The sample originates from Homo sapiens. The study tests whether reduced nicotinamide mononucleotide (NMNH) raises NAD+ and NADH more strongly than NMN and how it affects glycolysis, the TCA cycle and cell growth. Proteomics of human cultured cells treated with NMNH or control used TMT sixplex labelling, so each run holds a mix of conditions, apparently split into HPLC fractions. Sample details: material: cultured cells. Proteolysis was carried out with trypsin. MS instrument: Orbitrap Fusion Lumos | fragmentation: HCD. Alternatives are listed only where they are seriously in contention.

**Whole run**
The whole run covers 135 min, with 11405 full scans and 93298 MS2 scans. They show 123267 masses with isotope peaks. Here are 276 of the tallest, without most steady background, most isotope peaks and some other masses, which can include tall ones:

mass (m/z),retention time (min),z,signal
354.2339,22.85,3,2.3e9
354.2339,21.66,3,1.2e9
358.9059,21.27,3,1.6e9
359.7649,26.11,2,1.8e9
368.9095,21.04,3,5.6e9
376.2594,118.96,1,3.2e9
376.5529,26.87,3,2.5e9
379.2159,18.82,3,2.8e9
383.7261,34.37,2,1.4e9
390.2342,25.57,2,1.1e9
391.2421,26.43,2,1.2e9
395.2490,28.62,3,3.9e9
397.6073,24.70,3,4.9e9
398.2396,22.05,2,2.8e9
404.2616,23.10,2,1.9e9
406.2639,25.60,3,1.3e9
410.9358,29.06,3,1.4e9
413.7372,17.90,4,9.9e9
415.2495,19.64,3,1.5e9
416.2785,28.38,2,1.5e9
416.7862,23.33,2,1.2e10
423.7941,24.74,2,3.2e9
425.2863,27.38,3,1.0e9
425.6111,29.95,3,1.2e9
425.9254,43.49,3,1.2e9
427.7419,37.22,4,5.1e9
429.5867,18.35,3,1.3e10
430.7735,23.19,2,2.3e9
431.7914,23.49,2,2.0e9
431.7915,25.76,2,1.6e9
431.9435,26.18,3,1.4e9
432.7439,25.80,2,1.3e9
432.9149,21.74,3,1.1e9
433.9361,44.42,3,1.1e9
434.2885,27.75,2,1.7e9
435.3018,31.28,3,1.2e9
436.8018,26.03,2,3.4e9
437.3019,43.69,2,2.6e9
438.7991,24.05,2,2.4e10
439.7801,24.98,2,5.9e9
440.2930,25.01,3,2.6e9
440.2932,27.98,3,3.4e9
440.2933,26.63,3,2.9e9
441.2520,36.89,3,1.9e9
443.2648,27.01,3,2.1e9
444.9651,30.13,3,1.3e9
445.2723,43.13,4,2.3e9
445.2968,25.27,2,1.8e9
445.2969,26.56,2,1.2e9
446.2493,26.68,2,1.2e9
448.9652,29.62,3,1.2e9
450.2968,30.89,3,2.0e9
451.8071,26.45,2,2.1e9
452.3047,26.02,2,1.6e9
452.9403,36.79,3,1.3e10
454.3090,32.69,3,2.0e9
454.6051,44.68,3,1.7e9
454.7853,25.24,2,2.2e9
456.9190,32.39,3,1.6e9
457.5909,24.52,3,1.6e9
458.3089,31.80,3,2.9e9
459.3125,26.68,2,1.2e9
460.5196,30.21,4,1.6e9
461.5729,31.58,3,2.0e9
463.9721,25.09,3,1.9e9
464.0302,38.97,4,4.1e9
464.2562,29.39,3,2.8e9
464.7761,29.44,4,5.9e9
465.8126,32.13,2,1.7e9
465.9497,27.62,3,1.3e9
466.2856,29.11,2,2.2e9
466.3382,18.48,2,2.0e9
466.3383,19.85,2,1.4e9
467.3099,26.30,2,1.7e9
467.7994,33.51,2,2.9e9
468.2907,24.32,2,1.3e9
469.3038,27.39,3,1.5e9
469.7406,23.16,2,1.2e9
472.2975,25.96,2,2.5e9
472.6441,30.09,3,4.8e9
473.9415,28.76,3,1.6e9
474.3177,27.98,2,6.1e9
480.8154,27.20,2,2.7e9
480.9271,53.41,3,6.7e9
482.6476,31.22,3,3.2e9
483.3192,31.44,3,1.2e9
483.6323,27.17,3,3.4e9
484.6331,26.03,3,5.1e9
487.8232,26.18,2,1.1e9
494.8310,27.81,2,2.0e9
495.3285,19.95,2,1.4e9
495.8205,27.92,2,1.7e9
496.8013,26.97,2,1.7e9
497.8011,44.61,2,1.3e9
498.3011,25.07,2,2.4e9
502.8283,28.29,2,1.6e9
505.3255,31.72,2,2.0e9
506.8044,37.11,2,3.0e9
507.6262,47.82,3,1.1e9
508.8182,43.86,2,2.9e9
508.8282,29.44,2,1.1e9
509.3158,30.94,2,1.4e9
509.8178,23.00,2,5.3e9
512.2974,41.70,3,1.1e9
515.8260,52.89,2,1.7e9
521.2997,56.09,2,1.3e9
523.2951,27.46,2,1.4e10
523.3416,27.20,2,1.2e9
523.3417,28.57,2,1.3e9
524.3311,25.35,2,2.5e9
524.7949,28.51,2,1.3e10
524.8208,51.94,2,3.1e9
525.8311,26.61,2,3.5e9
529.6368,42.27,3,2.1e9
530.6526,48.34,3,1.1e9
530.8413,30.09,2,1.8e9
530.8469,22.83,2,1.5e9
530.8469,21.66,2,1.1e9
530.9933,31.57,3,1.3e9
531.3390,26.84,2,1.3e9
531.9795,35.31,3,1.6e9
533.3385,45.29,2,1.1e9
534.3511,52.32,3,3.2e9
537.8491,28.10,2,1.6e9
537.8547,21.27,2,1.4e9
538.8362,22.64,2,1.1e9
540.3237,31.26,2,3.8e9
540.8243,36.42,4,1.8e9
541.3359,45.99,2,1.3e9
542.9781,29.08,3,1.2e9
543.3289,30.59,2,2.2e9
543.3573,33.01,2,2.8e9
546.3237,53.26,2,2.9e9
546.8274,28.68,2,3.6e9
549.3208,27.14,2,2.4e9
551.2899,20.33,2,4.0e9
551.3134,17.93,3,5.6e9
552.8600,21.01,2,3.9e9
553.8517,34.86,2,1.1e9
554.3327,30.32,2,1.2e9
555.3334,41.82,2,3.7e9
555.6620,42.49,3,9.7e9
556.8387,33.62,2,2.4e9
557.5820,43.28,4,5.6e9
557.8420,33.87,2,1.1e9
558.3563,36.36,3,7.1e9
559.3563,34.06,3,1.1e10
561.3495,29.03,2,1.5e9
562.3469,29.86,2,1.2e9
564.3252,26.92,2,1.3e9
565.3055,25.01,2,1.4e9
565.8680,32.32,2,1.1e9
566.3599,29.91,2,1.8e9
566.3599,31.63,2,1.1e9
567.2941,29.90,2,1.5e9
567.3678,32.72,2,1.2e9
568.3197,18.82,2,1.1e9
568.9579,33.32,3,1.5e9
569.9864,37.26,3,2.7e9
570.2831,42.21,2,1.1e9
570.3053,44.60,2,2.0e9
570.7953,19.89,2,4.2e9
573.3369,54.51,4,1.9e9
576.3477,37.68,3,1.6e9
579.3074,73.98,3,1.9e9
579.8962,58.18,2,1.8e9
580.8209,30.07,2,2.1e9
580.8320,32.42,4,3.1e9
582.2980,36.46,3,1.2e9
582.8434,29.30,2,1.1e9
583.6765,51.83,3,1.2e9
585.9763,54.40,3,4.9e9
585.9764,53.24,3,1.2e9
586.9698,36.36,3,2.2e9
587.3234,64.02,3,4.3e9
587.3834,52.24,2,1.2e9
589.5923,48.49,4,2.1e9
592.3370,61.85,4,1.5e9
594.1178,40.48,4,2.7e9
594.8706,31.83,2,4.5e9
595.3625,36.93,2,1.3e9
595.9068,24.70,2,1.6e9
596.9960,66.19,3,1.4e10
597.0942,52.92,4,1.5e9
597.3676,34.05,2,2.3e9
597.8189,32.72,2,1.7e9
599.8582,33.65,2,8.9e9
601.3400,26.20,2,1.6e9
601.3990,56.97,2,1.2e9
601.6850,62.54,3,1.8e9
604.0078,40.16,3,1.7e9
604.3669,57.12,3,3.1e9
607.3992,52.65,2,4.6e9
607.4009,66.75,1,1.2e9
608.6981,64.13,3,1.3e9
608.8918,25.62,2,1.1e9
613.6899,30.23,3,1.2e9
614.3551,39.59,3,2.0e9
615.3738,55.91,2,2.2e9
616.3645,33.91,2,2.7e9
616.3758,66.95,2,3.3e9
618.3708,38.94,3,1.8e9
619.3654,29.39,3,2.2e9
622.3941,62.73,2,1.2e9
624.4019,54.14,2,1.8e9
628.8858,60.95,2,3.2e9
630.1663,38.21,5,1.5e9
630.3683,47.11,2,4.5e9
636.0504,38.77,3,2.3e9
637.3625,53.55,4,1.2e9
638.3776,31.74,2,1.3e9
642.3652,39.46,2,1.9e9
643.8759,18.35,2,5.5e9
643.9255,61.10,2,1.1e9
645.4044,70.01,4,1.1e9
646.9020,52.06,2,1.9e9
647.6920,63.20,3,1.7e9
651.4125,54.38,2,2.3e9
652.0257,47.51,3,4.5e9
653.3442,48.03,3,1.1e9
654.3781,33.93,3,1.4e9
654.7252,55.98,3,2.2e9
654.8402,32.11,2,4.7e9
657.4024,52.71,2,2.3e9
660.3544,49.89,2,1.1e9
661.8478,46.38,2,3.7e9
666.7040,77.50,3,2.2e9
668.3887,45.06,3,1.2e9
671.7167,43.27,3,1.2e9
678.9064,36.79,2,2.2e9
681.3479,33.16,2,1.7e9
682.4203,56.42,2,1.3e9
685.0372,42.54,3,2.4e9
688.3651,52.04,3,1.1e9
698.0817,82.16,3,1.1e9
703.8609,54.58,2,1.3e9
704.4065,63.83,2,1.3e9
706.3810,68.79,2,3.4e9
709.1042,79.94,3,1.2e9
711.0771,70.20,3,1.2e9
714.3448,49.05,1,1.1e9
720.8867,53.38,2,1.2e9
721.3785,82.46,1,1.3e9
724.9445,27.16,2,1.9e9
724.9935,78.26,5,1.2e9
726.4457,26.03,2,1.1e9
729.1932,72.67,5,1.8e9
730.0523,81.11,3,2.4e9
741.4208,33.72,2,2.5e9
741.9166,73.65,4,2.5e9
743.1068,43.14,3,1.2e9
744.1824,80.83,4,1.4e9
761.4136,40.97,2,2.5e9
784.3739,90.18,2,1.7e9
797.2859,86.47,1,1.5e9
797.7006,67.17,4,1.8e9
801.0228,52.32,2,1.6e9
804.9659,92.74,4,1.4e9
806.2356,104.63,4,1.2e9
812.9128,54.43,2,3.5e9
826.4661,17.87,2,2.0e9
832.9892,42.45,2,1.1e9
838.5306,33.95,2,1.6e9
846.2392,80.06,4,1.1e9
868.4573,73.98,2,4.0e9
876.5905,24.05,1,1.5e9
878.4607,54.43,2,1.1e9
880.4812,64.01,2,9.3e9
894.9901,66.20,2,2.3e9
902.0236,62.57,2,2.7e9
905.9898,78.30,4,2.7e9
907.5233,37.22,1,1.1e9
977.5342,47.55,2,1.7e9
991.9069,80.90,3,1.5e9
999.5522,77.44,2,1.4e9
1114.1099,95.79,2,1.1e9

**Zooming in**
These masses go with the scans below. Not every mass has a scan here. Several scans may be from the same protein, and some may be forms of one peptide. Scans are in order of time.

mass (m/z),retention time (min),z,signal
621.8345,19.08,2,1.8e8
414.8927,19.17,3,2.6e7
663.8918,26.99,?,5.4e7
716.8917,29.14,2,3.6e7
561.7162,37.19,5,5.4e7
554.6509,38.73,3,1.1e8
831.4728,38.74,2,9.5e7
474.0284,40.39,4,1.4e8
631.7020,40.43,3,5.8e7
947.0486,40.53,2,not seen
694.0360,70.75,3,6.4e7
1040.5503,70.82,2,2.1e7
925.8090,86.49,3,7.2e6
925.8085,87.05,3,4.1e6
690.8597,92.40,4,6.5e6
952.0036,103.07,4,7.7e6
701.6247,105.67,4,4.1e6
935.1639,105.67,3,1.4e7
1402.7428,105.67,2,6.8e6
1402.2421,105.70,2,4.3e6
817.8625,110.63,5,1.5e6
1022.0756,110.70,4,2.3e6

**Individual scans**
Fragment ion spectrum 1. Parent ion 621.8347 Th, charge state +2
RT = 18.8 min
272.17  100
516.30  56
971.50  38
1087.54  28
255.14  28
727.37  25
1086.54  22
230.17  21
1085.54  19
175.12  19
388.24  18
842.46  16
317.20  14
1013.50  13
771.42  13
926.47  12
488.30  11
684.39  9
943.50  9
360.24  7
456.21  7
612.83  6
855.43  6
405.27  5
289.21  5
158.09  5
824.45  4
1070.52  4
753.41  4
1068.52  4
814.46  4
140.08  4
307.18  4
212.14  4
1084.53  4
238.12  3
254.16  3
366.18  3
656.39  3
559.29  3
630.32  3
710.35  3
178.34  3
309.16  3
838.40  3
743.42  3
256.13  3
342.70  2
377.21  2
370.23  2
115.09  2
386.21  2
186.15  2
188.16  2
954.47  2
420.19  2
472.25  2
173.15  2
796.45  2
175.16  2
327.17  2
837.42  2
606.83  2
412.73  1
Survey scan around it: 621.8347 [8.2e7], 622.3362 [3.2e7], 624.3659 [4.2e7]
Candidate sequences:
1) [TMT6plex]-SAQPASAEPR | 99%
Matched peaks:
mz,ion
158.09,y1-NH3
175.12,y1
230.17,cleaved tag
238.12,PAS-H2O internal
254.16,y2-H2O
255.14,y2-NH3
256.13,PAS internal
272.17,y2
289.21,a1
317.20,b1
327.17,PASA internal
360.24,a2
370.23,b2-H2O
388.24,b2
456.21,PASAE internal
472.25,y4
488.30,a3
516.30,b3
559.29,y5
612.83,p-H2O++
630.32,y6
656.39,a5
684.39,b5
710.35,y7-NH3
727.37,y7
743.42,a6
753.41,b6-H2O
771.42,b6
814.46,a7
824.45,b7-H2O
837.42,y8-H2O
838.40,y8-NH3
842.46,b7
855.43,y8
926.47,y9
943.50,a8
954.47,b8-NH3
971.50,b8

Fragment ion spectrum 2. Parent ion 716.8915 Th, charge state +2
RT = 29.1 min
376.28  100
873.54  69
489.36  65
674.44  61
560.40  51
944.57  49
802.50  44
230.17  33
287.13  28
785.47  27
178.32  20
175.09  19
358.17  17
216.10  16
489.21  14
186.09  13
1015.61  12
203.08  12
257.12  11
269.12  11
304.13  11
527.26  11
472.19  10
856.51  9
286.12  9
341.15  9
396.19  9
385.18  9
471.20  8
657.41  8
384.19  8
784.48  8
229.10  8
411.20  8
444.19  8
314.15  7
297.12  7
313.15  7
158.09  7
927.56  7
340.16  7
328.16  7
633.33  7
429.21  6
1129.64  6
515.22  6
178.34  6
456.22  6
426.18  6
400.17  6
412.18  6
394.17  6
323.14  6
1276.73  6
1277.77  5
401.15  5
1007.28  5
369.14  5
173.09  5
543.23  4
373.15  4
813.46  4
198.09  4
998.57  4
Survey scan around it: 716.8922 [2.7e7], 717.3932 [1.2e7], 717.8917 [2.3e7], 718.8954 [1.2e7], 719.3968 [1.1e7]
Candidate sequences:
1) MATNAAAQNAIK[TMT6plex] | 99%
Matched peaks:
mz,ion
158.09,NA-CO internal
173.09,AT internal
175.09,a2
186.09,NA internal
198.09,TN-H2O internal
203.08,b2
216.10,TN internal
230.17,cleaved tag
257.12,NAA internal
269.12,ATN-H2O internal
286.12,b3-H2O
287.13,ATN internal
304.13,b3
314.15,AQN internal
328.16,NAAA internal
358.17,ATNA internal
376.28,y1
385.18,AAQN internal
400.17,b4-H2O
401.15,b4-NH3
471.20,b5-H2O
472.19,b5-NH3
489.21,b5
489.36,y2
543.23,b6-NH3
560.40,y3
657.41,y4-NH3
674.44,y4
785.47,y5-NH3
802.50,y5
856.51,y6-NH3
873.54,y6
944.57,y7
1015.61,y8
1129.64,y9

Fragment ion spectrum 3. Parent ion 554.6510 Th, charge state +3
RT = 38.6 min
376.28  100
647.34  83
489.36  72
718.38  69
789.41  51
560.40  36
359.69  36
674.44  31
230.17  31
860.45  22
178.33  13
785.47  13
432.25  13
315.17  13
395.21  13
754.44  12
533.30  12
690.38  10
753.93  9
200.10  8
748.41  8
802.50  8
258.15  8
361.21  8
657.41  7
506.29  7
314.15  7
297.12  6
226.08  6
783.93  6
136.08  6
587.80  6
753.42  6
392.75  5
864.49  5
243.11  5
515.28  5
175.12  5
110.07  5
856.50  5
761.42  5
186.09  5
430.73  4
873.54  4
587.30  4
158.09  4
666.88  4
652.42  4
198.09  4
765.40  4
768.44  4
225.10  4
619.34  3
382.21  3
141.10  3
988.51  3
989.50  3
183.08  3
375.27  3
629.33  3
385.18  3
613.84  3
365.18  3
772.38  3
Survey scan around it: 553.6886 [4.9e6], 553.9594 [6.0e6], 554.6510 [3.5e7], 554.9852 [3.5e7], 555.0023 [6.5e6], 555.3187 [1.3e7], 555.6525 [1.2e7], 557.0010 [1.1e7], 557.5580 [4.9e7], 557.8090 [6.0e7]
Against scan 2, the neutral mass is about 229.16 Da heavier. Recurring here: that scan's y1, y2, y3, y4, y5 and y6. Shifted by that mass: scan 2's b2 to 432.25, b3 to 533.30, b5 to 718.38.
Candidate sequences:
1) [TMT6plex]-MATNAAAQNAIK[TMT6plex] | 99%
Matched peaks:
mz,ion
158.09,NA-CO internal
186.09,NA internal
200.10,AQ internal
230.17,cleaved tag
243.11,QN internal
314.15,AQN internal
361.21,b1
376.28,y1
385.18,AAQN internal
432.25,b2
489.36,y2
515.28,b3-H2O
533.30,b3
560.40,y3
619.34,a4
629.33,b4-H2O
647.34,b4
657.41,y4-NH3
674.44,y4
690.38,a5
718.38,b5
761.42,a6
772.38,b6-NH3
785.47,y5-NH3
789.41,b6
802.50,y5
860.45,b7
873.54,y6
988.51,b8

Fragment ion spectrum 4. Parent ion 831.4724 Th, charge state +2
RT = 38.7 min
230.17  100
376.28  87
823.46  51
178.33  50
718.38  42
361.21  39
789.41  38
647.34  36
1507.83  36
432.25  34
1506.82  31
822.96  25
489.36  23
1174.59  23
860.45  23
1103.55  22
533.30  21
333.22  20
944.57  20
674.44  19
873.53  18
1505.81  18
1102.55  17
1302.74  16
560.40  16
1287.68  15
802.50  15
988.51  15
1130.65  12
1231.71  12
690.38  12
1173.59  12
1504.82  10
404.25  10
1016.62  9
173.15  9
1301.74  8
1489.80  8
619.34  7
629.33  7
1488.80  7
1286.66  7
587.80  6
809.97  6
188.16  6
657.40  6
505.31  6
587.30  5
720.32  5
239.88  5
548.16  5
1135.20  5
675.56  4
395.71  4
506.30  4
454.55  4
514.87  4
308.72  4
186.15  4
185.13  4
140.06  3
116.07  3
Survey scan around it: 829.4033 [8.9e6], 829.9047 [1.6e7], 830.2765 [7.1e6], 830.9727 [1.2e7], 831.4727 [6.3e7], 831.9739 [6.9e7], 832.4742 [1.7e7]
Same neutral mass as scan 3, at another charge and at about the same time. The peaks in common include scan 3's b7, b8, y1, y2, y3, y4, y5 and y6.
Candidate sequences:
1) [TMT6plex]-MATNAAAQNAIK[TMT6plex] | 99%
Matched peaks:
mz,ion
185.13,AI internal
230.17,cleaved tag
333.22,a1
361.21,b1
376.28,y1
404.25,a2
432.25,b2
489.36,y2
505.31,a3
533.30,b3
560.40,y3
619.34,a4
629.33,b4-H2O
647.34,b4
674.44,y4
690.38,a5
718.38,b5
789.41,b6
802.50,y5
822.96,p-NH3++
860.45,b7
873.53,y6
944.57,y7
988.51,b8
1102.55,b9
1103.55,b9 isotope
1173.59,b10
1301.74,y11

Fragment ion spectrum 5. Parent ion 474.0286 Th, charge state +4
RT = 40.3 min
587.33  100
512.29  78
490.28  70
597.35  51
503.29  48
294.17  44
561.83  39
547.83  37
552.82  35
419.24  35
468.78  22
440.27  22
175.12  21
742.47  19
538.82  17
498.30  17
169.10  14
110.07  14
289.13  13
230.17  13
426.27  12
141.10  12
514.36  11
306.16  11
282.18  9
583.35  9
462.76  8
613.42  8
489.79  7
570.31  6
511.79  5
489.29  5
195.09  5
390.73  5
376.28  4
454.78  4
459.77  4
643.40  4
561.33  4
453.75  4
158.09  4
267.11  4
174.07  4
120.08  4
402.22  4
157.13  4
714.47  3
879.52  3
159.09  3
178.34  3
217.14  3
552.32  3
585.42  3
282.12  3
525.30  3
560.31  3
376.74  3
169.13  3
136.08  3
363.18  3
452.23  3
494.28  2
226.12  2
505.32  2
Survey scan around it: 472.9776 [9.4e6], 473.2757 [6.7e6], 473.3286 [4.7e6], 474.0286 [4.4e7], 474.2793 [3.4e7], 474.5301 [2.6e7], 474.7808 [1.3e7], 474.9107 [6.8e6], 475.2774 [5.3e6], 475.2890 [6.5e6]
Candidate sequences:
1) VGK[TMT6plex]VEHGSVALPAIMR | 99%
Matched peaks:
mz,ion
110.07,imm H
141.10,PA-CO internal
158.09,y1-NH3
169.10,PA internal
175.12,y1
195.09,HG internal
230.17,cleaved tag
267.11,EH internal
282.12,HGS internal
282.18,ALP internal
289.13,y2-NH3
294.17,y5++
306.16,y2
402.22,y3-NH3
419.24,y3
440.27,b6++
459.77,b7-H2O++
468.78,b7++
490.28,y4
503.29,b8-H2O++
512.29,b8++
514.36,b3
552.82,b9-H2O++
561.83,b9++
570.31,y5-NH3
587.33,y5
597.35,b10++
613.42,b4
643.40,GK[TMT6plex]VE internal
714.47,a5
742.47,b5
879.52,b6

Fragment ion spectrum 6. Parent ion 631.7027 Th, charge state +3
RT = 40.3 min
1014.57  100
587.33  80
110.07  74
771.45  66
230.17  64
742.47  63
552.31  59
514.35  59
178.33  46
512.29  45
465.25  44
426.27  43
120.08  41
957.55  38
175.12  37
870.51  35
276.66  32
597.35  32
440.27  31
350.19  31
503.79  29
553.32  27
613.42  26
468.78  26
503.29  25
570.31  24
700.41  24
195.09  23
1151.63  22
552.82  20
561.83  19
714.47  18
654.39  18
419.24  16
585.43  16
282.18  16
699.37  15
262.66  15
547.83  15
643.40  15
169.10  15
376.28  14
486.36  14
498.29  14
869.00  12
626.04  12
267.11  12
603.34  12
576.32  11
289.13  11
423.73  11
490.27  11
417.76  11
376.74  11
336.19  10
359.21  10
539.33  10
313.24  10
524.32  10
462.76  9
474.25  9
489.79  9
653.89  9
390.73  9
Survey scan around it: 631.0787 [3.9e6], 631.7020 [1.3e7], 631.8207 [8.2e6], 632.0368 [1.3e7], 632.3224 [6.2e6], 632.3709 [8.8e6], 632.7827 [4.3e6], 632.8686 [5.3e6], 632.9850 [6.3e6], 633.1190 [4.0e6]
The same neutral mass as scan 5, at another charge and at about the same time. Shared peaks include scan 5's b7++, b8++, b9++, b10++, y1, y3, y4 and y5.
Candidate sequences:
1) VGK[TMT6plex]VEHGSVALPAIMR | 99%
Matched peaks:
mz,ion
110.07,imm H
169.10,PA internal
175.12,y1
195.09,HG internal
230.17,cleaved tag
267.11,EH internal
282.18,ALP internal
289.13,y2-NH3
419.24,y3
440.27,b6++
468.78,b7++
486.36,a3
490.27,y4
503.29,b8-H2O++
503.79,b8-H2O++ isotope
512.29,b8++
514.35,b3
552.82,b9-H2O++
553.32,b9-NH3++
561.83,b9++
570.31,y5-NH3
576.32,y11++
585.43,a4
587.33,y5
597.35,b10++
613.42,b4
643.40,GK[TMT6plex]VE internal
653.89,b11++
700.41,y6
714.47,a5
742.47,b5
771.45,y7
869.00,y14++
870.51,y8
957.55,y9
1014.57,y10
1151.63,y11

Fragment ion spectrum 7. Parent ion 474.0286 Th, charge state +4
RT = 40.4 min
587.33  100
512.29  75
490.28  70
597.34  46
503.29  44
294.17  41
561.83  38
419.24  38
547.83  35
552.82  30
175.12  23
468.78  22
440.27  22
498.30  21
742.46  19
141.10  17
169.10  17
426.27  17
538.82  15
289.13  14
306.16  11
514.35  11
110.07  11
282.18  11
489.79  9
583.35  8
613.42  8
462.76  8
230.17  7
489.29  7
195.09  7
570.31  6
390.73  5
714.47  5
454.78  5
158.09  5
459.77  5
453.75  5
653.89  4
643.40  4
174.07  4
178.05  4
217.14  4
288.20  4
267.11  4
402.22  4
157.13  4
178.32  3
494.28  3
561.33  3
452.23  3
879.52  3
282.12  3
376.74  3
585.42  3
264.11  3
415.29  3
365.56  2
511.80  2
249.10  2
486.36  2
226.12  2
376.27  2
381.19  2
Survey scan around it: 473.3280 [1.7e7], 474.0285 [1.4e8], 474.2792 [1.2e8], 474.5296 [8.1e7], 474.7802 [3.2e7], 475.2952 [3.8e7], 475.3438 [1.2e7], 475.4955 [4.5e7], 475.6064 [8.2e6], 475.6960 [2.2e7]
The same precursor as scan 5 and at about the same time. Shared peaks include scan 5's b9++, b10++, y1, y2, y3, y4, y5 and y5++.
Candidate sequences:
1) VGK[TMT6plex]VEHGSVALPAIMR | 99%
Matched peaks:
mz,ion
110.07,imm H
141.10,PA-CO internal
158.09,y1-NH3
169.10,PA internal
175.12,y1
195.09,HG internal
230.17,cleaved tag
249.10,EH-H2O internal
264.11,HGS-H2O internal
267.11,EH internal
282.12,HGS internal
282.18,ALP internal
289.13,y2-NH3
294.17,y5++
306.16,y2
381.19,HGSV internal
402.22,y3-NH3
415.29,GK[TMT6plex] internal
419.24,y3
440.27,b6++
459.77,b7-H2O++
468.78,b7++
486.36,a3
490.28,y4
503.29,b8-H2O++
512.29,b8++
514.35,b3
552.82,b9-H2O++
561.83,b9++
570.31,y5-NH3
587.33,y5
597.34,b10++
613.42,b4
643.40,GK[TMT6plex]VE internal
653.89,b11++
714.47,a5
742.46,b5
879.52,b6

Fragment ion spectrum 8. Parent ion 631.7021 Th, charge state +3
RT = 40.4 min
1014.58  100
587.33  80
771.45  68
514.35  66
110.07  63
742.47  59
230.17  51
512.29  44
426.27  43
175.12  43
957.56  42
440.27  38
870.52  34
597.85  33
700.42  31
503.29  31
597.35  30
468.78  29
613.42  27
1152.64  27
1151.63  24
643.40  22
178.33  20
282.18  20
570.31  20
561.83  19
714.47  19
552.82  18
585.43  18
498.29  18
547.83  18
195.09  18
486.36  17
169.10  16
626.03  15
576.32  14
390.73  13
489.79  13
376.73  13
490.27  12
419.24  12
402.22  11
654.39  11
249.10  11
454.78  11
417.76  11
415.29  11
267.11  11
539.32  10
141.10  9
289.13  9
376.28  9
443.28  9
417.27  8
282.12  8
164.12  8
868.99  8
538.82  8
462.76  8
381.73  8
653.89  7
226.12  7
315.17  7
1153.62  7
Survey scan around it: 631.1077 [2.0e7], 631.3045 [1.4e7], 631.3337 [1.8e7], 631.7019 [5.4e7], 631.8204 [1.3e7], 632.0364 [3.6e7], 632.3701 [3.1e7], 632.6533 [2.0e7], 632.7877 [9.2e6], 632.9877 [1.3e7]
Same neutral mass as scan 5, in a different charge state and at about the same time. The peaks in common include scan 5's b6++, b7++, b8++, b9++, b10++, y1, y3 and y5.
Candidate sequences:
1) VGK[TMT6plex]VEHGSVALPAIMR | 99%
Matched peaks:
mz,ion
110.07,imm H
141.10,PA-CO internal
169.10,PA internal
175.12,y1
195.09,HG internal
230.17,cleaved tag
249.10,EH-H2O internal
267.11,EH internal
282.12,HGS internal
282.18,ALP internal
289.13,y2-NH3
315.17,GSVA internal
402.22,y3-NH3
415.29,GK[TMT6plex] internal
419.24,y3
440.27,b6++
468.78,b7++
486.36,a3
503.29,b8-H2O++
512.29,b8++
514.35,b3
552.82,b9-H2O++
561.83,b9++
570.31,y5-NH3
576.32,y11++
585.43,a4
587.33,y5
597.35,b10++
597.85,b10++ isotope
613.42,b4
626.03,p-NH3+++
643.40,GK[TMT6plex]VE internal
653.89,b11++
654.39,b11++ isotope
700.42,y6
714.47,a5
742.47,b5
771.45,y7
870.52,y8
957.56,y9
1014.58,y10
1151.63,y11
1152.64,y11 isotope

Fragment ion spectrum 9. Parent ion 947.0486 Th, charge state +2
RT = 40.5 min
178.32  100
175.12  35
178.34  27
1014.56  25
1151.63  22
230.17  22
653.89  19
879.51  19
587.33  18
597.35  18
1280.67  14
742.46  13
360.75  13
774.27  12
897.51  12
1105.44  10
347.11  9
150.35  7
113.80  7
Same neutral mass as scan 8, in a different charge state and at about the same time. Shared peaks include scan 8's b5, b10++, b11++, y1, y5, y10 and y11.
Candidate sequences:
1) VGK[TMT6plex]VEHGSVALPAIMR | 90%
Matched peaks:
mz,ion
175.12,y1
230.17,cleaved tag
587.33,y5
597.35,b10++
653.89,b11++
742.46,b5
879.51,b6
897.51,y15++
1014.56,y10
1151.63,y11
1280.67,y12

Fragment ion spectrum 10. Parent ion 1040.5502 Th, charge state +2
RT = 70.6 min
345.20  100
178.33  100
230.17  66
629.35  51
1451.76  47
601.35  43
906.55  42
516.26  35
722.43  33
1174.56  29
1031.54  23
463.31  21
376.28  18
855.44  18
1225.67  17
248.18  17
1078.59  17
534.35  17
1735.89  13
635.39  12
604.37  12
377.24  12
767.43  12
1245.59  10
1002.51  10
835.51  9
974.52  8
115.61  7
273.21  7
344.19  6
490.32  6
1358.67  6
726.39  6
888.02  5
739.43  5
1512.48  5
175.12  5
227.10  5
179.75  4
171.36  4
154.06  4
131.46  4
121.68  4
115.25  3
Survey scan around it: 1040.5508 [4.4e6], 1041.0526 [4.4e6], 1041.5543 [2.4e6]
Candidate sequences:
1) [TMT6plex]-N[Deamidated]GNLPEFGDAISTASK[TMT6plex] | 99%
Matched peaks:
mz,ion
227.10,PE internal
230.17,cleaved tag
345.20,b1
376.28,y1
463.31,y2
516.26,b3
534.35,y3
601.35,a4
629.35,b4
635.39,y4
722.43,y5
726.39,b5
835.51,y6
855.44,b6
906.55,y7
974.52,a7
1002.51,b7
1031.54,p-H2O++
1078.59,y9
1174.56,b9
1225.67,y10
1245.59,b10
1358.67,b11
1451.76,y12
1735.89,y15

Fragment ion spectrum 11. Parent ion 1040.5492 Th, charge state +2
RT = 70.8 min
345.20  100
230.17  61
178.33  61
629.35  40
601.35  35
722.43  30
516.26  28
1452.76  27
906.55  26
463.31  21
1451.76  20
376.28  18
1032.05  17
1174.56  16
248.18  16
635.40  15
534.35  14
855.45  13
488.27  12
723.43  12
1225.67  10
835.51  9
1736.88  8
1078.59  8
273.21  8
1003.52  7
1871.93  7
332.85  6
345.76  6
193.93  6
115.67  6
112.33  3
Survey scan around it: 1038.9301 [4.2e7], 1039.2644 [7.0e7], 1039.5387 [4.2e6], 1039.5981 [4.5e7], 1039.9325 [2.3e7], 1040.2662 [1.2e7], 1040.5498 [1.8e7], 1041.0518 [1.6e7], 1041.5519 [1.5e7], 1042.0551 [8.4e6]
Same precursor as scan 10 and at about the same time. The peaks in common include that scan's y3, y4, y5, y6, y7, y9, y10 and y12.
Candidate sequences:
1) [TMT6plex]-N[Deamidated]GNLPEFGDAISTASK[TMT6plex] | 98%
Matched peaks:
mz,ion
230.17,cleaved tag
345.20,b1
376.28,y1
463.31,y2
488.27,a3
516.26,b3
534.35,y3
601.35,a4
629.35,b4
635.40,y4
722.43,y5
835.51,y6
855.45,b6
906.55,y7
1032.05,p-NH3++
1078.59,y9
1174.56,b9
1225.67,y10
1451.76,y12
1452.76,y12 isotope

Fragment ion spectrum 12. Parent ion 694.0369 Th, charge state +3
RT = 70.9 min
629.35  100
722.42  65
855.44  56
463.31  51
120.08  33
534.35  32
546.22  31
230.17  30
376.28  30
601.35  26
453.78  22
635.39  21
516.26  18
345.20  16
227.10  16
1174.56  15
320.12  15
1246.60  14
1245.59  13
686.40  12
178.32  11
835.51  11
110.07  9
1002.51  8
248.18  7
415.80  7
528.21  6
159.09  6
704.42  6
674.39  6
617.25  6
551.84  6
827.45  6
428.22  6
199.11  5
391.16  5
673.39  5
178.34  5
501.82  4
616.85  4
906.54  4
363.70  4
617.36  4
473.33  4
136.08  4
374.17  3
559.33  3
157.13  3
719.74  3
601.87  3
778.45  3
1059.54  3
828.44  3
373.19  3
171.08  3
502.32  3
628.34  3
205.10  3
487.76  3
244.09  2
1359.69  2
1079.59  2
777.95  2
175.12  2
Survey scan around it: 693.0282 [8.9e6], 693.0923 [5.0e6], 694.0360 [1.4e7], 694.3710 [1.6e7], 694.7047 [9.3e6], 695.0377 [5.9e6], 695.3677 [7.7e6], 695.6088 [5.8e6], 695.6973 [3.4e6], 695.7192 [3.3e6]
Same neutral mass as scan 10, at another charge and at about the same time. Recurring here: scan 10's b10, y1, y2, y3, y4, y5, y6 and y7.
Candidate sequences:
1) [TMT6plex]-N[Deamidated]GNLPEFGDAISTASK[TMT6plex] | 99%
Matched peaks:
mz,ion
120.08,imm F
199.11,PE-CO internal
205.10,FG internal
227.10,PE internal
230.17,cleaved tag
244.09,GDA internal
320.12,FGD internal
345.20,b1
374.17,PEF internal
376.28,y1
391.16,FGDA internal
453.78,y7++
463.31,y2
516.26,b3
534.35,y3
546.22,PEFGD internal
601.35,a4
617.25,PEFGDA internal
629.35,b4
635.39,y4
704.42,y5-H2O
722.42,y5
827.45,a6
835.51,y6
855.44,b6
906.54,y7
1002.51,b7
1059.54,b8
1174.56,b9
1245.59,b10
1246.60,b10 isotope

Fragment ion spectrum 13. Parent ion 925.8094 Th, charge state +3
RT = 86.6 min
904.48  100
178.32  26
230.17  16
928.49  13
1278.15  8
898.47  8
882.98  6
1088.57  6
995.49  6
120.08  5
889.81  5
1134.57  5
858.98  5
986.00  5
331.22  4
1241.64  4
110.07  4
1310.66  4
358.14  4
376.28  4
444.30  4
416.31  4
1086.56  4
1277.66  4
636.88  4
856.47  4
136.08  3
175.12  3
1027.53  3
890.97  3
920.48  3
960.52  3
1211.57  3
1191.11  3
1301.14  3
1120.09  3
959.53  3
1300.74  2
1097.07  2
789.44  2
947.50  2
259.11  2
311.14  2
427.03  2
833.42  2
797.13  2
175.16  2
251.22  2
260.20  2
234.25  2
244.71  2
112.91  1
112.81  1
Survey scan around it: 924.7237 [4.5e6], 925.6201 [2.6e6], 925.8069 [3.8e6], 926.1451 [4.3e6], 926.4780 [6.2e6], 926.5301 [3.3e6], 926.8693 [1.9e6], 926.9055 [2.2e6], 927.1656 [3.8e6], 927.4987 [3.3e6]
Candidate sequences:
1) [TMT6plex]-TIM[Oxidation]VDDSK[TMT6plex]TVTDMLMTIC[Carbamidomethyl]AR | 90%
Matched peaks:
mz,ion
175.12,y1
230.17,cleaved tag
331.22,b1
416.31,a2
444.30,b2
856.47,b6-CH4SO
890.97,b12++
904.48,p-CH4SO+++
928.49,y14++
947.50,b13-H2O++
986.00,y15++
995.49,y8
1120.09,b16-H2O++
1211.57,y10
1300.74,b8-CH4SO
1301.14,b19++

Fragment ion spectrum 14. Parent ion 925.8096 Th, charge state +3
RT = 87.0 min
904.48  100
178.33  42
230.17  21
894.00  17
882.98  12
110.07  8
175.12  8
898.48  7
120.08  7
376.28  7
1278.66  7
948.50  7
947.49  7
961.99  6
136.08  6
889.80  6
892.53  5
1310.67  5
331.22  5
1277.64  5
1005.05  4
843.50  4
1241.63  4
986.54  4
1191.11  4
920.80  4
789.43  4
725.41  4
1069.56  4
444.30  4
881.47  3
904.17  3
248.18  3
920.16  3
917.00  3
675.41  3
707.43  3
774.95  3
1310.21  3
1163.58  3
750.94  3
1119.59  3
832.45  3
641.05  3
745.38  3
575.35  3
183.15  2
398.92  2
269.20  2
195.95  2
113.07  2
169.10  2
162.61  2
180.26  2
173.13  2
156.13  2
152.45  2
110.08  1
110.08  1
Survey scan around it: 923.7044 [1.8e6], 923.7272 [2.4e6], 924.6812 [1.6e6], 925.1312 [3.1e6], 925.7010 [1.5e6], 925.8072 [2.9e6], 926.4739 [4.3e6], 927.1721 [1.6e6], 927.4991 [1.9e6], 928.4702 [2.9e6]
Same precursor as scan 13 and at about the same time. A modification may sit on another residue here, which would move the fragments between the two sites. Recurring here: scan 13's b1, b2 and y1.
Candidate sequences:
1) [TMT6plex]-TIMVDDSK[TMT6plex]TVTDMLM[Oxidation]TIC[Carbamidomethyl]AR | 85%
2) [TMT6plex]-TIMVDDSK[TMT6plex]TVTDM[Oxidation]LMTIC[Carbamidomethyl]AR | 10%
Matched peaks for the first candidate:
mz,ion
175.12,y1
230.17,cleaved tag
331.22,b1
444.30,b2
575.35,b3
725.41,b9++
774.95,b10++
789.43,b5
882.98,b12++
904.48,b6
948.50,b13++
1005.05,b14++
1069.56,b15-H2O++

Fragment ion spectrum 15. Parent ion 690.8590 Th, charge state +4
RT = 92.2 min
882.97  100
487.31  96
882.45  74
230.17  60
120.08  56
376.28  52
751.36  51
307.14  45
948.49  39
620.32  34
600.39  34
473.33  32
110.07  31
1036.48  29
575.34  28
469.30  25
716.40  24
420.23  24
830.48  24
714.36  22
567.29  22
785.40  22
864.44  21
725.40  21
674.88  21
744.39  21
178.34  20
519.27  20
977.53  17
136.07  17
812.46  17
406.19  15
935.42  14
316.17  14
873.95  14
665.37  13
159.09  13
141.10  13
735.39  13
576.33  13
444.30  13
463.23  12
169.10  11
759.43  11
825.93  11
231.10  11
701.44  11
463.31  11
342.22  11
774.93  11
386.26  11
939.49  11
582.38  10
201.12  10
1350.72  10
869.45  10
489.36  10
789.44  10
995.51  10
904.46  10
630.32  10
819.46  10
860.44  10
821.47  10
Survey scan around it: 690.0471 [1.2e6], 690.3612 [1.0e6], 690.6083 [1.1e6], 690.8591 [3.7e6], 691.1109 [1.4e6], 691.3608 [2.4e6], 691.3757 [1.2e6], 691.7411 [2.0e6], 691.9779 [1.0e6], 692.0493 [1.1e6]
Candidate sequences:
1) [TMT6plex]-TIMVDDSK[TMT6plex]TVTDMLMTIC[Carbamidomethyl]AR as its M+1 isotope | 99%
Matched peaks:
mz,ion
230.17,cleaved tag
406.19,y3
444.30,b2
519.27,y4
575.34,b3
620.32,y5
674.88,b8++
716.40,b9-H2O++
725.40,b9++
751.36,y6
774.93,b10++
789.44,b5
864.44,y7
882.97,b12++
904.46,b6
939.49,b13-H2O++
948.49,b13++

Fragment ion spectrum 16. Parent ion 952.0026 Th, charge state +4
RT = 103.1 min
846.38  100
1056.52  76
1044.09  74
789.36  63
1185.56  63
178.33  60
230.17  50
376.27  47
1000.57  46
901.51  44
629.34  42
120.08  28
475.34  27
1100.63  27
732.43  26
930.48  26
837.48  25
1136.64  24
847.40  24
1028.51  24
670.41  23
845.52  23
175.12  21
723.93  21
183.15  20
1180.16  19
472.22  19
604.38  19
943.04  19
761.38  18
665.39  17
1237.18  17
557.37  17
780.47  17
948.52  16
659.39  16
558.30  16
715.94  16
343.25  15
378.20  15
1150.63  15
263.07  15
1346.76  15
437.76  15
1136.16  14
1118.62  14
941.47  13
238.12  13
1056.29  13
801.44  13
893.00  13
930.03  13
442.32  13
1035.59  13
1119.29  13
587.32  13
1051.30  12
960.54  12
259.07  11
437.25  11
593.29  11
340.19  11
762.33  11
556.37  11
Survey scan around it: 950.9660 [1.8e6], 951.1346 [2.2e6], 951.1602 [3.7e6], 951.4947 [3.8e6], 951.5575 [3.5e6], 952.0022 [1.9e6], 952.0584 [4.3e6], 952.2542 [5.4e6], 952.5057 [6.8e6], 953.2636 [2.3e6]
Candidate sequences:
1) [TMT6plex]-AQEAC[Carbamidomethyl]GPLEM[Oxidation]DSALSVVQNLEK[TMT6plex]DLQEVK[TMT6plex] | 99%
Matched peaks:
mz,ion
230.17,cleaved tag
263.07,M[Oxidation]D internal
376.27,y1
475.34,y2
558.30,b3
604.38,y3
629.34,b4
659.39,y7++
723.93,y8++
732.43,y4
780.47,y9++
789.36,b5
837.48,y10++
845.52,y5
846.38,b6
893.00,y11-NH3++
901.51,y11++
960.54,y6
1000.57,y13++
1035.59,y14-NH3++
1044.09,y14++
1056.52,b8
1100.63,y15++
1136.16,y16++
1185.56,b9
1237.18,y18++

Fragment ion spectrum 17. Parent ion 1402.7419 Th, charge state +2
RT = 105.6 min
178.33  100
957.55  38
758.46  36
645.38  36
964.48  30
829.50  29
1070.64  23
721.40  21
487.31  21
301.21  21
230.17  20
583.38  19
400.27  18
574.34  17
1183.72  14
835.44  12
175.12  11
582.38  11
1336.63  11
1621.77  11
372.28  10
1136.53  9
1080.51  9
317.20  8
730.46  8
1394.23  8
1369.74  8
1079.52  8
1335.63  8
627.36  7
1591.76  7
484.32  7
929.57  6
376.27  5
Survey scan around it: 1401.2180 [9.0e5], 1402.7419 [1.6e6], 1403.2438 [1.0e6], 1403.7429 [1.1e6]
Candidate sequences:
1) [TMT6plex]-AVSSAIAQLLGEVAQGN[Deamidated]ENYAGIAAR as its M+1 isotope | 90%
Matched peaks:
mz,ion
175.12,y1
230.17,cleaved tag
301.21,b1
372.28,a2
400.27,b2
487.31,b3
574.34,b4
645.38,b5
721.40,y7
730.46,a6
758.46,b6
829.50,b7
835.44,y8
929.57,a8
957.55,b8
964.48,y9
1070.64,b9
1079.52,y10
1136.53,y11
1183.72,b10
1335.63,y13
1336.63,y13 isotope

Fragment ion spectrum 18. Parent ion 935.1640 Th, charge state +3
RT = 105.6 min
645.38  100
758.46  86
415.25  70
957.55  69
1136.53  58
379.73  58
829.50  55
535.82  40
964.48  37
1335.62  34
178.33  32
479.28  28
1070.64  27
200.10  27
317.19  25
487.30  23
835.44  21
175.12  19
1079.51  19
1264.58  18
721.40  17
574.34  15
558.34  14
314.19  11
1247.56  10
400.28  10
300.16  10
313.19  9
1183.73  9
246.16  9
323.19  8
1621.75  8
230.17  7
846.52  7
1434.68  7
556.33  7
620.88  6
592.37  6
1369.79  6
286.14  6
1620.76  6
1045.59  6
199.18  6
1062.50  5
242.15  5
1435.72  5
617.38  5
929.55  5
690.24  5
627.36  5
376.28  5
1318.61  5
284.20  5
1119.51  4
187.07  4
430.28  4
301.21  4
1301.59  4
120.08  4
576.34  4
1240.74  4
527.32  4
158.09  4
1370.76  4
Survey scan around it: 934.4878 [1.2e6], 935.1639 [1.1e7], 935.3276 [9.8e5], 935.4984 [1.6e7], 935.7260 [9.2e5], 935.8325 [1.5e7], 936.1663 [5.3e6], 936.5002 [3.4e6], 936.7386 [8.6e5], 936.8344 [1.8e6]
Candidate sequences:
1) [TMT6plex]-AVSSAIAQLLGEVAQGN[Deamidated]ENYAGIAAR | 99%
Matched peaks:
mz,ion
158.09,y1-NH3
175.12,y1
187.07,GE internal
200.10,AQ internal
230.17,cleaved tag
242.15,QL internal
246.16,y2
284.20,LLG internal
286.14,GEV internal
301.21,b1
313.19,IAQ internal
317.19,y3
400.28,b2
430.28,y4
556.33,b4-H2O
558.34,y6
574.34,b4
617.38,a5
627.36,b5-H2O
645.38,b5
721.40,y7
758.46,b6
829.50,b7
835.44,y8
929.55,a8
957.55,b8
964.48,y9
1070.64,b9
1079.51,y10
1119.51,y11-NH3
1136.53,y11
1183.73,b10
1240.74,b11
1247.56,y12-NH3
1264.58,y12
1318.61,y13-NH3
1335.62,y13
1369.79,b12
1434.68,y14
1620.76,y16
1621.75,y16 isotope

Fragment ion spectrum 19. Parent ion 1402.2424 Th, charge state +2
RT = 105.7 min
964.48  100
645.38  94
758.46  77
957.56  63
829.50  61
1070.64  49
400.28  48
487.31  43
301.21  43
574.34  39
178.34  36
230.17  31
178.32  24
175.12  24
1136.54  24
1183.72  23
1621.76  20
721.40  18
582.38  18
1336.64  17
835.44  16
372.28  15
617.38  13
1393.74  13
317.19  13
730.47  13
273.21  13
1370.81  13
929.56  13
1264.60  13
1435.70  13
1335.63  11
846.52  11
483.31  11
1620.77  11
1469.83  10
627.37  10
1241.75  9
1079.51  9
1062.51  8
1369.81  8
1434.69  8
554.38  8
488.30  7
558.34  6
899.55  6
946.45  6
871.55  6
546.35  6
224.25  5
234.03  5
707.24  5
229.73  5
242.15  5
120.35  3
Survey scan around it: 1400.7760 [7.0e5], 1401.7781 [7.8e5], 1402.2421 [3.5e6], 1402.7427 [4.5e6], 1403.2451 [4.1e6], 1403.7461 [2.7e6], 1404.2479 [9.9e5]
Same neutral mass as scan 18, in a different charge state and at about the same time. Shared peaks include that scan's y8, y9, y10, y11, y12, y13, y14 and y16.
Candidate sequences:
1) [TMT6plex]-AVSSAIAQLLGEVAQGN[Deamidated]ENYAGIAAR | 98%
Matched peaks:
mz,ion
175.12,y1
230.17,cleaved tag
242.15,QL internal
273.21,a1
301.21,b1
317.19,y3
372.28,a2
400.28,b2
487.31,b3
546.35,a4
558.34,y6
574.34,b4
617.38,a5
627.37,b5-H2O
645.38,b5
721.40,y7
730.47,a6
758.46,b6
829.50,b7
835.44,y8
929.56,a8
957.56,b8
964.48,y9
1070.64,b9
1079.51,y10
1136.54,y11
1183.72,b10
1264.60,y12
1335.63,y13
1336.64,y13 isotope
1393.74,p-NH3++
1434.69,y14
1435.70,y14 isotope
1620.77,y16

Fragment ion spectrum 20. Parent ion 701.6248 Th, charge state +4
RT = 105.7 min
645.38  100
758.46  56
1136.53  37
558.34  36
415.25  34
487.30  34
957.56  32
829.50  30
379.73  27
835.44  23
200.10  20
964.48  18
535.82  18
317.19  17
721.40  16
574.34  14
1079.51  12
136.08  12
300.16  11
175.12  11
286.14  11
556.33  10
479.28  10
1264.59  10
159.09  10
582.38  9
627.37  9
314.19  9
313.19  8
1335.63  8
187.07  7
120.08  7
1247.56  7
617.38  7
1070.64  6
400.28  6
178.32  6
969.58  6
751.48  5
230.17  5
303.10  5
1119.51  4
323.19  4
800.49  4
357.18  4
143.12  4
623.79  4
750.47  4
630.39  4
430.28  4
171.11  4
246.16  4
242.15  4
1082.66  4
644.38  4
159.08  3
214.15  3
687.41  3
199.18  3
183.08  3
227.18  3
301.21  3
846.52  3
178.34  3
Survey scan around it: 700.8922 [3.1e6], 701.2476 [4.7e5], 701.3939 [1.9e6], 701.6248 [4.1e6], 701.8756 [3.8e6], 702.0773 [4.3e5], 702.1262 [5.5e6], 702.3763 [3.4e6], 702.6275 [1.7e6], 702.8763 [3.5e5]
Same neutral mass as scan 18, at another charge and at about the same time. Shared peaks include that scan's y6, y7, y8, y9, y10, y11, y12 and y13.
Candidate sequences:
1) [TMT6plex]-AVSSAIAQLLGEVAQGN[Deamidated]ENYAGIAAR | 99%
Matched peaks:
mz,ion
136.08,imm Y
143.12,LG-CO internal
159.08,SA internal
171.11,LG internal
175.12,y1
187.07,GE internal
199.18,LL-CO internal
200.10,AQ internal
214.15,QL-CO internal
227.18,LL internal
230.17,cleaved tag
242.15,QL internal
246.16,y2
286.14,GEV internal
301.21,b1
313.19,IAQ internal
317.19,y3
357.18,GEVA internal
400.28,b2
430.28,y4
556.33,b4-H2O
558.34,y6
574.34,b4
617.38,a5
623.79,y12-H2O++
627.37,b5-H2O
645.38,b5
721.40,y7
758.46,b6
829.50,b7
835.44,y8
957.56,b8
964.48,y9
1070.64,b9
1079.51,y10
1119.51,y11-NH3
1136.53,y11
1247.56,y12-NH3
1264.59,y12
1335.63,y13

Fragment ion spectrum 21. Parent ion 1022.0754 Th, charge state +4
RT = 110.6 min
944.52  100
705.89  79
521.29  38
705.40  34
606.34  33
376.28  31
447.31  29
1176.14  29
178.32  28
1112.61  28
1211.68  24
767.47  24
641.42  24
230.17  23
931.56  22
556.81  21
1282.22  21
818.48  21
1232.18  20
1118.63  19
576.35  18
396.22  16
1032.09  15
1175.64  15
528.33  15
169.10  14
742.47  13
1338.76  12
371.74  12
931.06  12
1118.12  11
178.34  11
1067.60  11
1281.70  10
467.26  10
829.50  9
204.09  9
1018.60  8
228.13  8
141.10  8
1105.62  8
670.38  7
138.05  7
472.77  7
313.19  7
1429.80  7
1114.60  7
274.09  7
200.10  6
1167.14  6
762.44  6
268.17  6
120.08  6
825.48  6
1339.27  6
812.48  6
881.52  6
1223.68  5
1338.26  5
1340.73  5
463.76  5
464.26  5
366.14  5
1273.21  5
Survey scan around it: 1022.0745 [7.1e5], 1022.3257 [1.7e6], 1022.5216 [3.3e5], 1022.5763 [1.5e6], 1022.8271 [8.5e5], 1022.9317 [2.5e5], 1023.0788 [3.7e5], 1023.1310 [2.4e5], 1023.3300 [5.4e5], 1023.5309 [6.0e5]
Candidate sequences:
1) [TMT6plex]-GVAALTSDPAVQAIVLDTASDVLDK[TMT6plex]ASSLIEEAK[TMT6plex] | 99%
Matched peaks:
mz,ion
141.10,PA-CO internal
169.10,PA internal
200.10,QA internal
228.13,VQ internal
230.17,cleaved tag
268.17,PAV internal
313.19,QAI internal
376.28,y1
396.22,PAVQ internal
447.31,y2
467.26,PAVQA internal
528.33,b4
576.35,y3
641.42,b5
705.40,y4
742.47,b6
767.47,y10++
818.48,y5
829.50,b7
881.52,y12++
931.06,y13++
931.56,y6
944.52,b8
1018.60,y7
1032.09,y15++
1067.60,y16++
1105.62,y8
1112.61,b10
1118.12,y17++
1118.63,y17++ isotope
1167.14,y18-NH3++
1175.64,y18++
1176.14,y18++ isotope
1211.68,b11
1223.68,y19-NH3++
1232.18,y19++
1273.21,y20-NH3++
1338.26,y21++
1338.76,y21++ isotope

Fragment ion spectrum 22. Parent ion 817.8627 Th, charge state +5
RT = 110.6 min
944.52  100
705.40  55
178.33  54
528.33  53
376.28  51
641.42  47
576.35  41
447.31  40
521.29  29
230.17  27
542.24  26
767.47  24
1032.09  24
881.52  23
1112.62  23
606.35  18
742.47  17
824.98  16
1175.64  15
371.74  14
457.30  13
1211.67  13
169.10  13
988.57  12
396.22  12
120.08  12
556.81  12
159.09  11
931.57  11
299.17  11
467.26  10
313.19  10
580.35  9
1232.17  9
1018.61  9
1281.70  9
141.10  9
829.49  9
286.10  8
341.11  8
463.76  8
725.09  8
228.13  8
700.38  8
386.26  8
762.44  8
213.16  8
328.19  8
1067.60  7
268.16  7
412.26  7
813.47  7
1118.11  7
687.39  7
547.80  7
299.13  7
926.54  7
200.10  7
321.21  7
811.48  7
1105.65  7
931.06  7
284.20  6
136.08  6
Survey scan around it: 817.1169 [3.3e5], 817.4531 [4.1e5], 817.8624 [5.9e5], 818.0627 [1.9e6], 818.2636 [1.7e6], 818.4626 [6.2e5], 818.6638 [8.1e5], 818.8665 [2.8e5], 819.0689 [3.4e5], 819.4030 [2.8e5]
Same neutral mass as scan 21, in a different charge state and at about the same time. Recurring here: scan 21's y7, y10++, y12++, y13++, y15++, y16++, y18++ and y19++.
Candidate sequences:
1) [TMT6plex]-GVAALTSDPAVQAIVLDTASDVLDK[TMT6plex]ASSLIEEAK[TMT6plex] | 99%
Matched peaks:
mz,ion
141.10,PA-CO internal
169.10,PA internal
200.10,QA internal
213.16,IV internal
228.13,VQ internal
230.17,cleaved tag
268.16,PAV internal
284.20,AIV internal
299.17,AVQ internal
313.19,QAI internal
328.19,VLD internal
376.28,y1
386.26,b2
396.22,PAVQ internal
412.26,VQAI internal
447.31,y2
457.30,b3
467.26,PAVQA internal
528.33,b4
576.35,y3
580.35,PAVQAI internal
641.42,b5
687.39,y4-H2O
705.40,y4
742.47,b6
767.47,y10++
811.48,b7-H2O
824.98,y11++
829.49,b7
881.52,y12++
931.06,y13++
931.57,y6
944.52,b8
988.57,y14++
1018.61,y7
1032.09,y15++
1067.60,y16++
1112.62,b10
1175.64,y18++
1211.67,b11
1232.17,y19++

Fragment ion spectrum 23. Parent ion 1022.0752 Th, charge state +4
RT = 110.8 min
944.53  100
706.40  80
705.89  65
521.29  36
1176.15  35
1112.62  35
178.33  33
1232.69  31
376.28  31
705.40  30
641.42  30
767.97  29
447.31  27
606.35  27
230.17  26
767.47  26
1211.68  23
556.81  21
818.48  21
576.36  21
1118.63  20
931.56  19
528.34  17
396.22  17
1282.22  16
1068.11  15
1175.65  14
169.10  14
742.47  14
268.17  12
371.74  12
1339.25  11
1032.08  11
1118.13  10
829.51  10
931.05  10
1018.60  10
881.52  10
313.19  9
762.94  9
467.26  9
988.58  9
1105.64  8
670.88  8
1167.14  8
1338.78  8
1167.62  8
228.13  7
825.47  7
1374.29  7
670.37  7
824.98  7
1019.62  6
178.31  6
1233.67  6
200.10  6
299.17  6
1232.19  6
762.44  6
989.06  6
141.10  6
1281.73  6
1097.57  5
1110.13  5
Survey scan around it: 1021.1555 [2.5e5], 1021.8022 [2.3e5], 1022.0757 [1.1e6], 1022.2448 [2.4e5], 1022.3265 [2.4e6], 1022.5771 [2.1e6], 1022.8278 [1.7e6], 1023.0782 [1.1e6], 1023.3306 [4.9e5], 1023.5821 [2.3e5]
Same precursor as scan 21 and at about the same time. The peaks in common include scan 21's y8, y10++, y12++, y13++, y15++, y17++, y18++ and y19++.
Candidate sequences:
1) [TMT6plex]-GVAALTSDPAVQAIVLDTASDVLDK[TMT6plex]ASSLIEEAK[TMT6plex] | 99%
Matched peaks:
mz,ion
141.10,PA-CO internal
169.10,PA internal
200.10,QA internal
228.13,VQ internal
230.17,cleaved tag
268.17,PAV internal
299.17,AVQ internal
313.19,QAI internal
376.28,y1
396.22,PAVQ internal
447.31,y2
467.26,PAVQA internal
528.34,b4
576.36,y3
641.42,b5
705.40,y4
742.47,b6
767.47,y10++
767.97,y10++ isotope
818.48,y5
824.98,y11++
829.51,b7
881.52,y12++
931.05,y13++
931.56,y13++ isotope
944.53,b8
988.58,y14++
1018.60,y7
1032.08,y15++
1105.64,y8
1112.62,b10
1118.13,y17++
1118.63,y17++ isotope
1167.14,y18-NH3++
1175.65,y18++
1176.15,y18++ isotope
1211.68,b11
1232.19,y19++
1281.73,y20++

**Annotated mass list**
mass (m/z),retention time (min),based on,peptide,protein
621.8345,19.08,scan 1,[TMT6plex]-SAQPASAEPR,TLN1
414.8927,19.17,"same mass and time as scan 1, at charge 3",[TMT6plex]-SAQPASAEPR,TLN1
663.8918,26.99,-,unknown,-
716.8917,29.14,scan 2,MATNAAAQNAIK[TMT6plex],TLN1
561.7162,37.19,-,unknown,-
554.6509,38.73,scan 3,[TMT6plex]-MATNAAAQNAIK[TMT6plex],TLN1
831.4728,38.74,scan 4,[TMT6plex]-MATNAAAQNAIK[TMT6plex],TLN1
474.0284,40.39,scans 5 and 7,VGK[TMT6plex]VEHGSVALPAIMR,TLN1
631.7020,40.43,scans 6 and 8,VGK[TMT6plex]VEHGSVALPAIMR,TLN1
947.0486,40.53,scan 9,VGK[TMT6plex]VEHGSVALPAIMR,TLN1
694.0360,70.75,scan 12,[TMT6plex]-N[Deamidated]GNLPEFGDAISTASK[TMT6plex],TLN1
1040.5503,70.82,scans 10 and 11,[TMT6plex]-N[Deamidated]GNLPEFGDAISTASK[TMT6plex],TLN1
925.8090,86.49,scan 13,[TMT6plex]-TIM[Oxidation]VDDSK[TMT6plex]TVTDMLMTIC[Carbamidomethyl]AR,TLN1
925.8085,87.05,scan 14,[TMT6plex]-TIMVDDSK[TMT6plex]TVTDMLM[Oxidation]TIC[Carbamidomethyl]AR (site uncertain),TLN1
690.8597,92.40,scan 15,[TMT6plex]-TIMVDDSK[TMT6plex]TVTDMLMTIC[Carbamidomethyl]AR as its M+1 isotope,TLN1
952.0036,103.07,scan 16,[TMT6plex]-AQEAC[Carbamidomethyl]GPLEM[Oxidation]DSALSVVQNLEK[TMT6plex]DLQEVK[TMT6plex],TLN1
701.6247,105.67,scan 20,[TMT6plex]-AVSSAIAQLLGEVAQGN[Deamidated]ENYAGIAAR,TLN1
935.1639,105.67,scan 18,[TMT6plex]-AVSSAIAQLLGEVAQGN[Deamidated]ENYAGIAAR,TLN1
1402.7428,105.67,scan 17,[TMT6plex]-AVSSAIAQLLGEVAQGN[Deamidated]ENYAGIAAR as its M+1 isotope,TLN1
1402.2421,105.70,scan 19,[TMT6plex]-AVSSAIAQLLGEVAQGN[Deamidated]ENYAGIAAR,TLN1
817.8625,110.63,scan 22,[TMT6plex]-GVAALTSDPAVQAIVLDTASDVLDK[TMT6plex]ASSLIEEAK[TMT6plex],TLN1
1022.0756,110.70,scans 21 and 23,[TMT6plex]-GVAALTSDPAVQAIVLDTASDVLDK[TMT6plex]ASSLIEEAK[TMT6plex],TLN1

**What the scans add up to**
- Scans 1, 2, 3, 4, 5, 6, 7, 8, 9, 10, 11, 12, 13, 14, 15, 16, 17, 18, 19, 20, 21, 22 and 23: 8 peptides of Talin-1 (TLN1, Q9Y490). These scans cover residues 99-118, 439-454, 625-634, 899-910, 1041-1068, 1097-1122, 1137-1170 and 1416-1431 of its 2541 residues.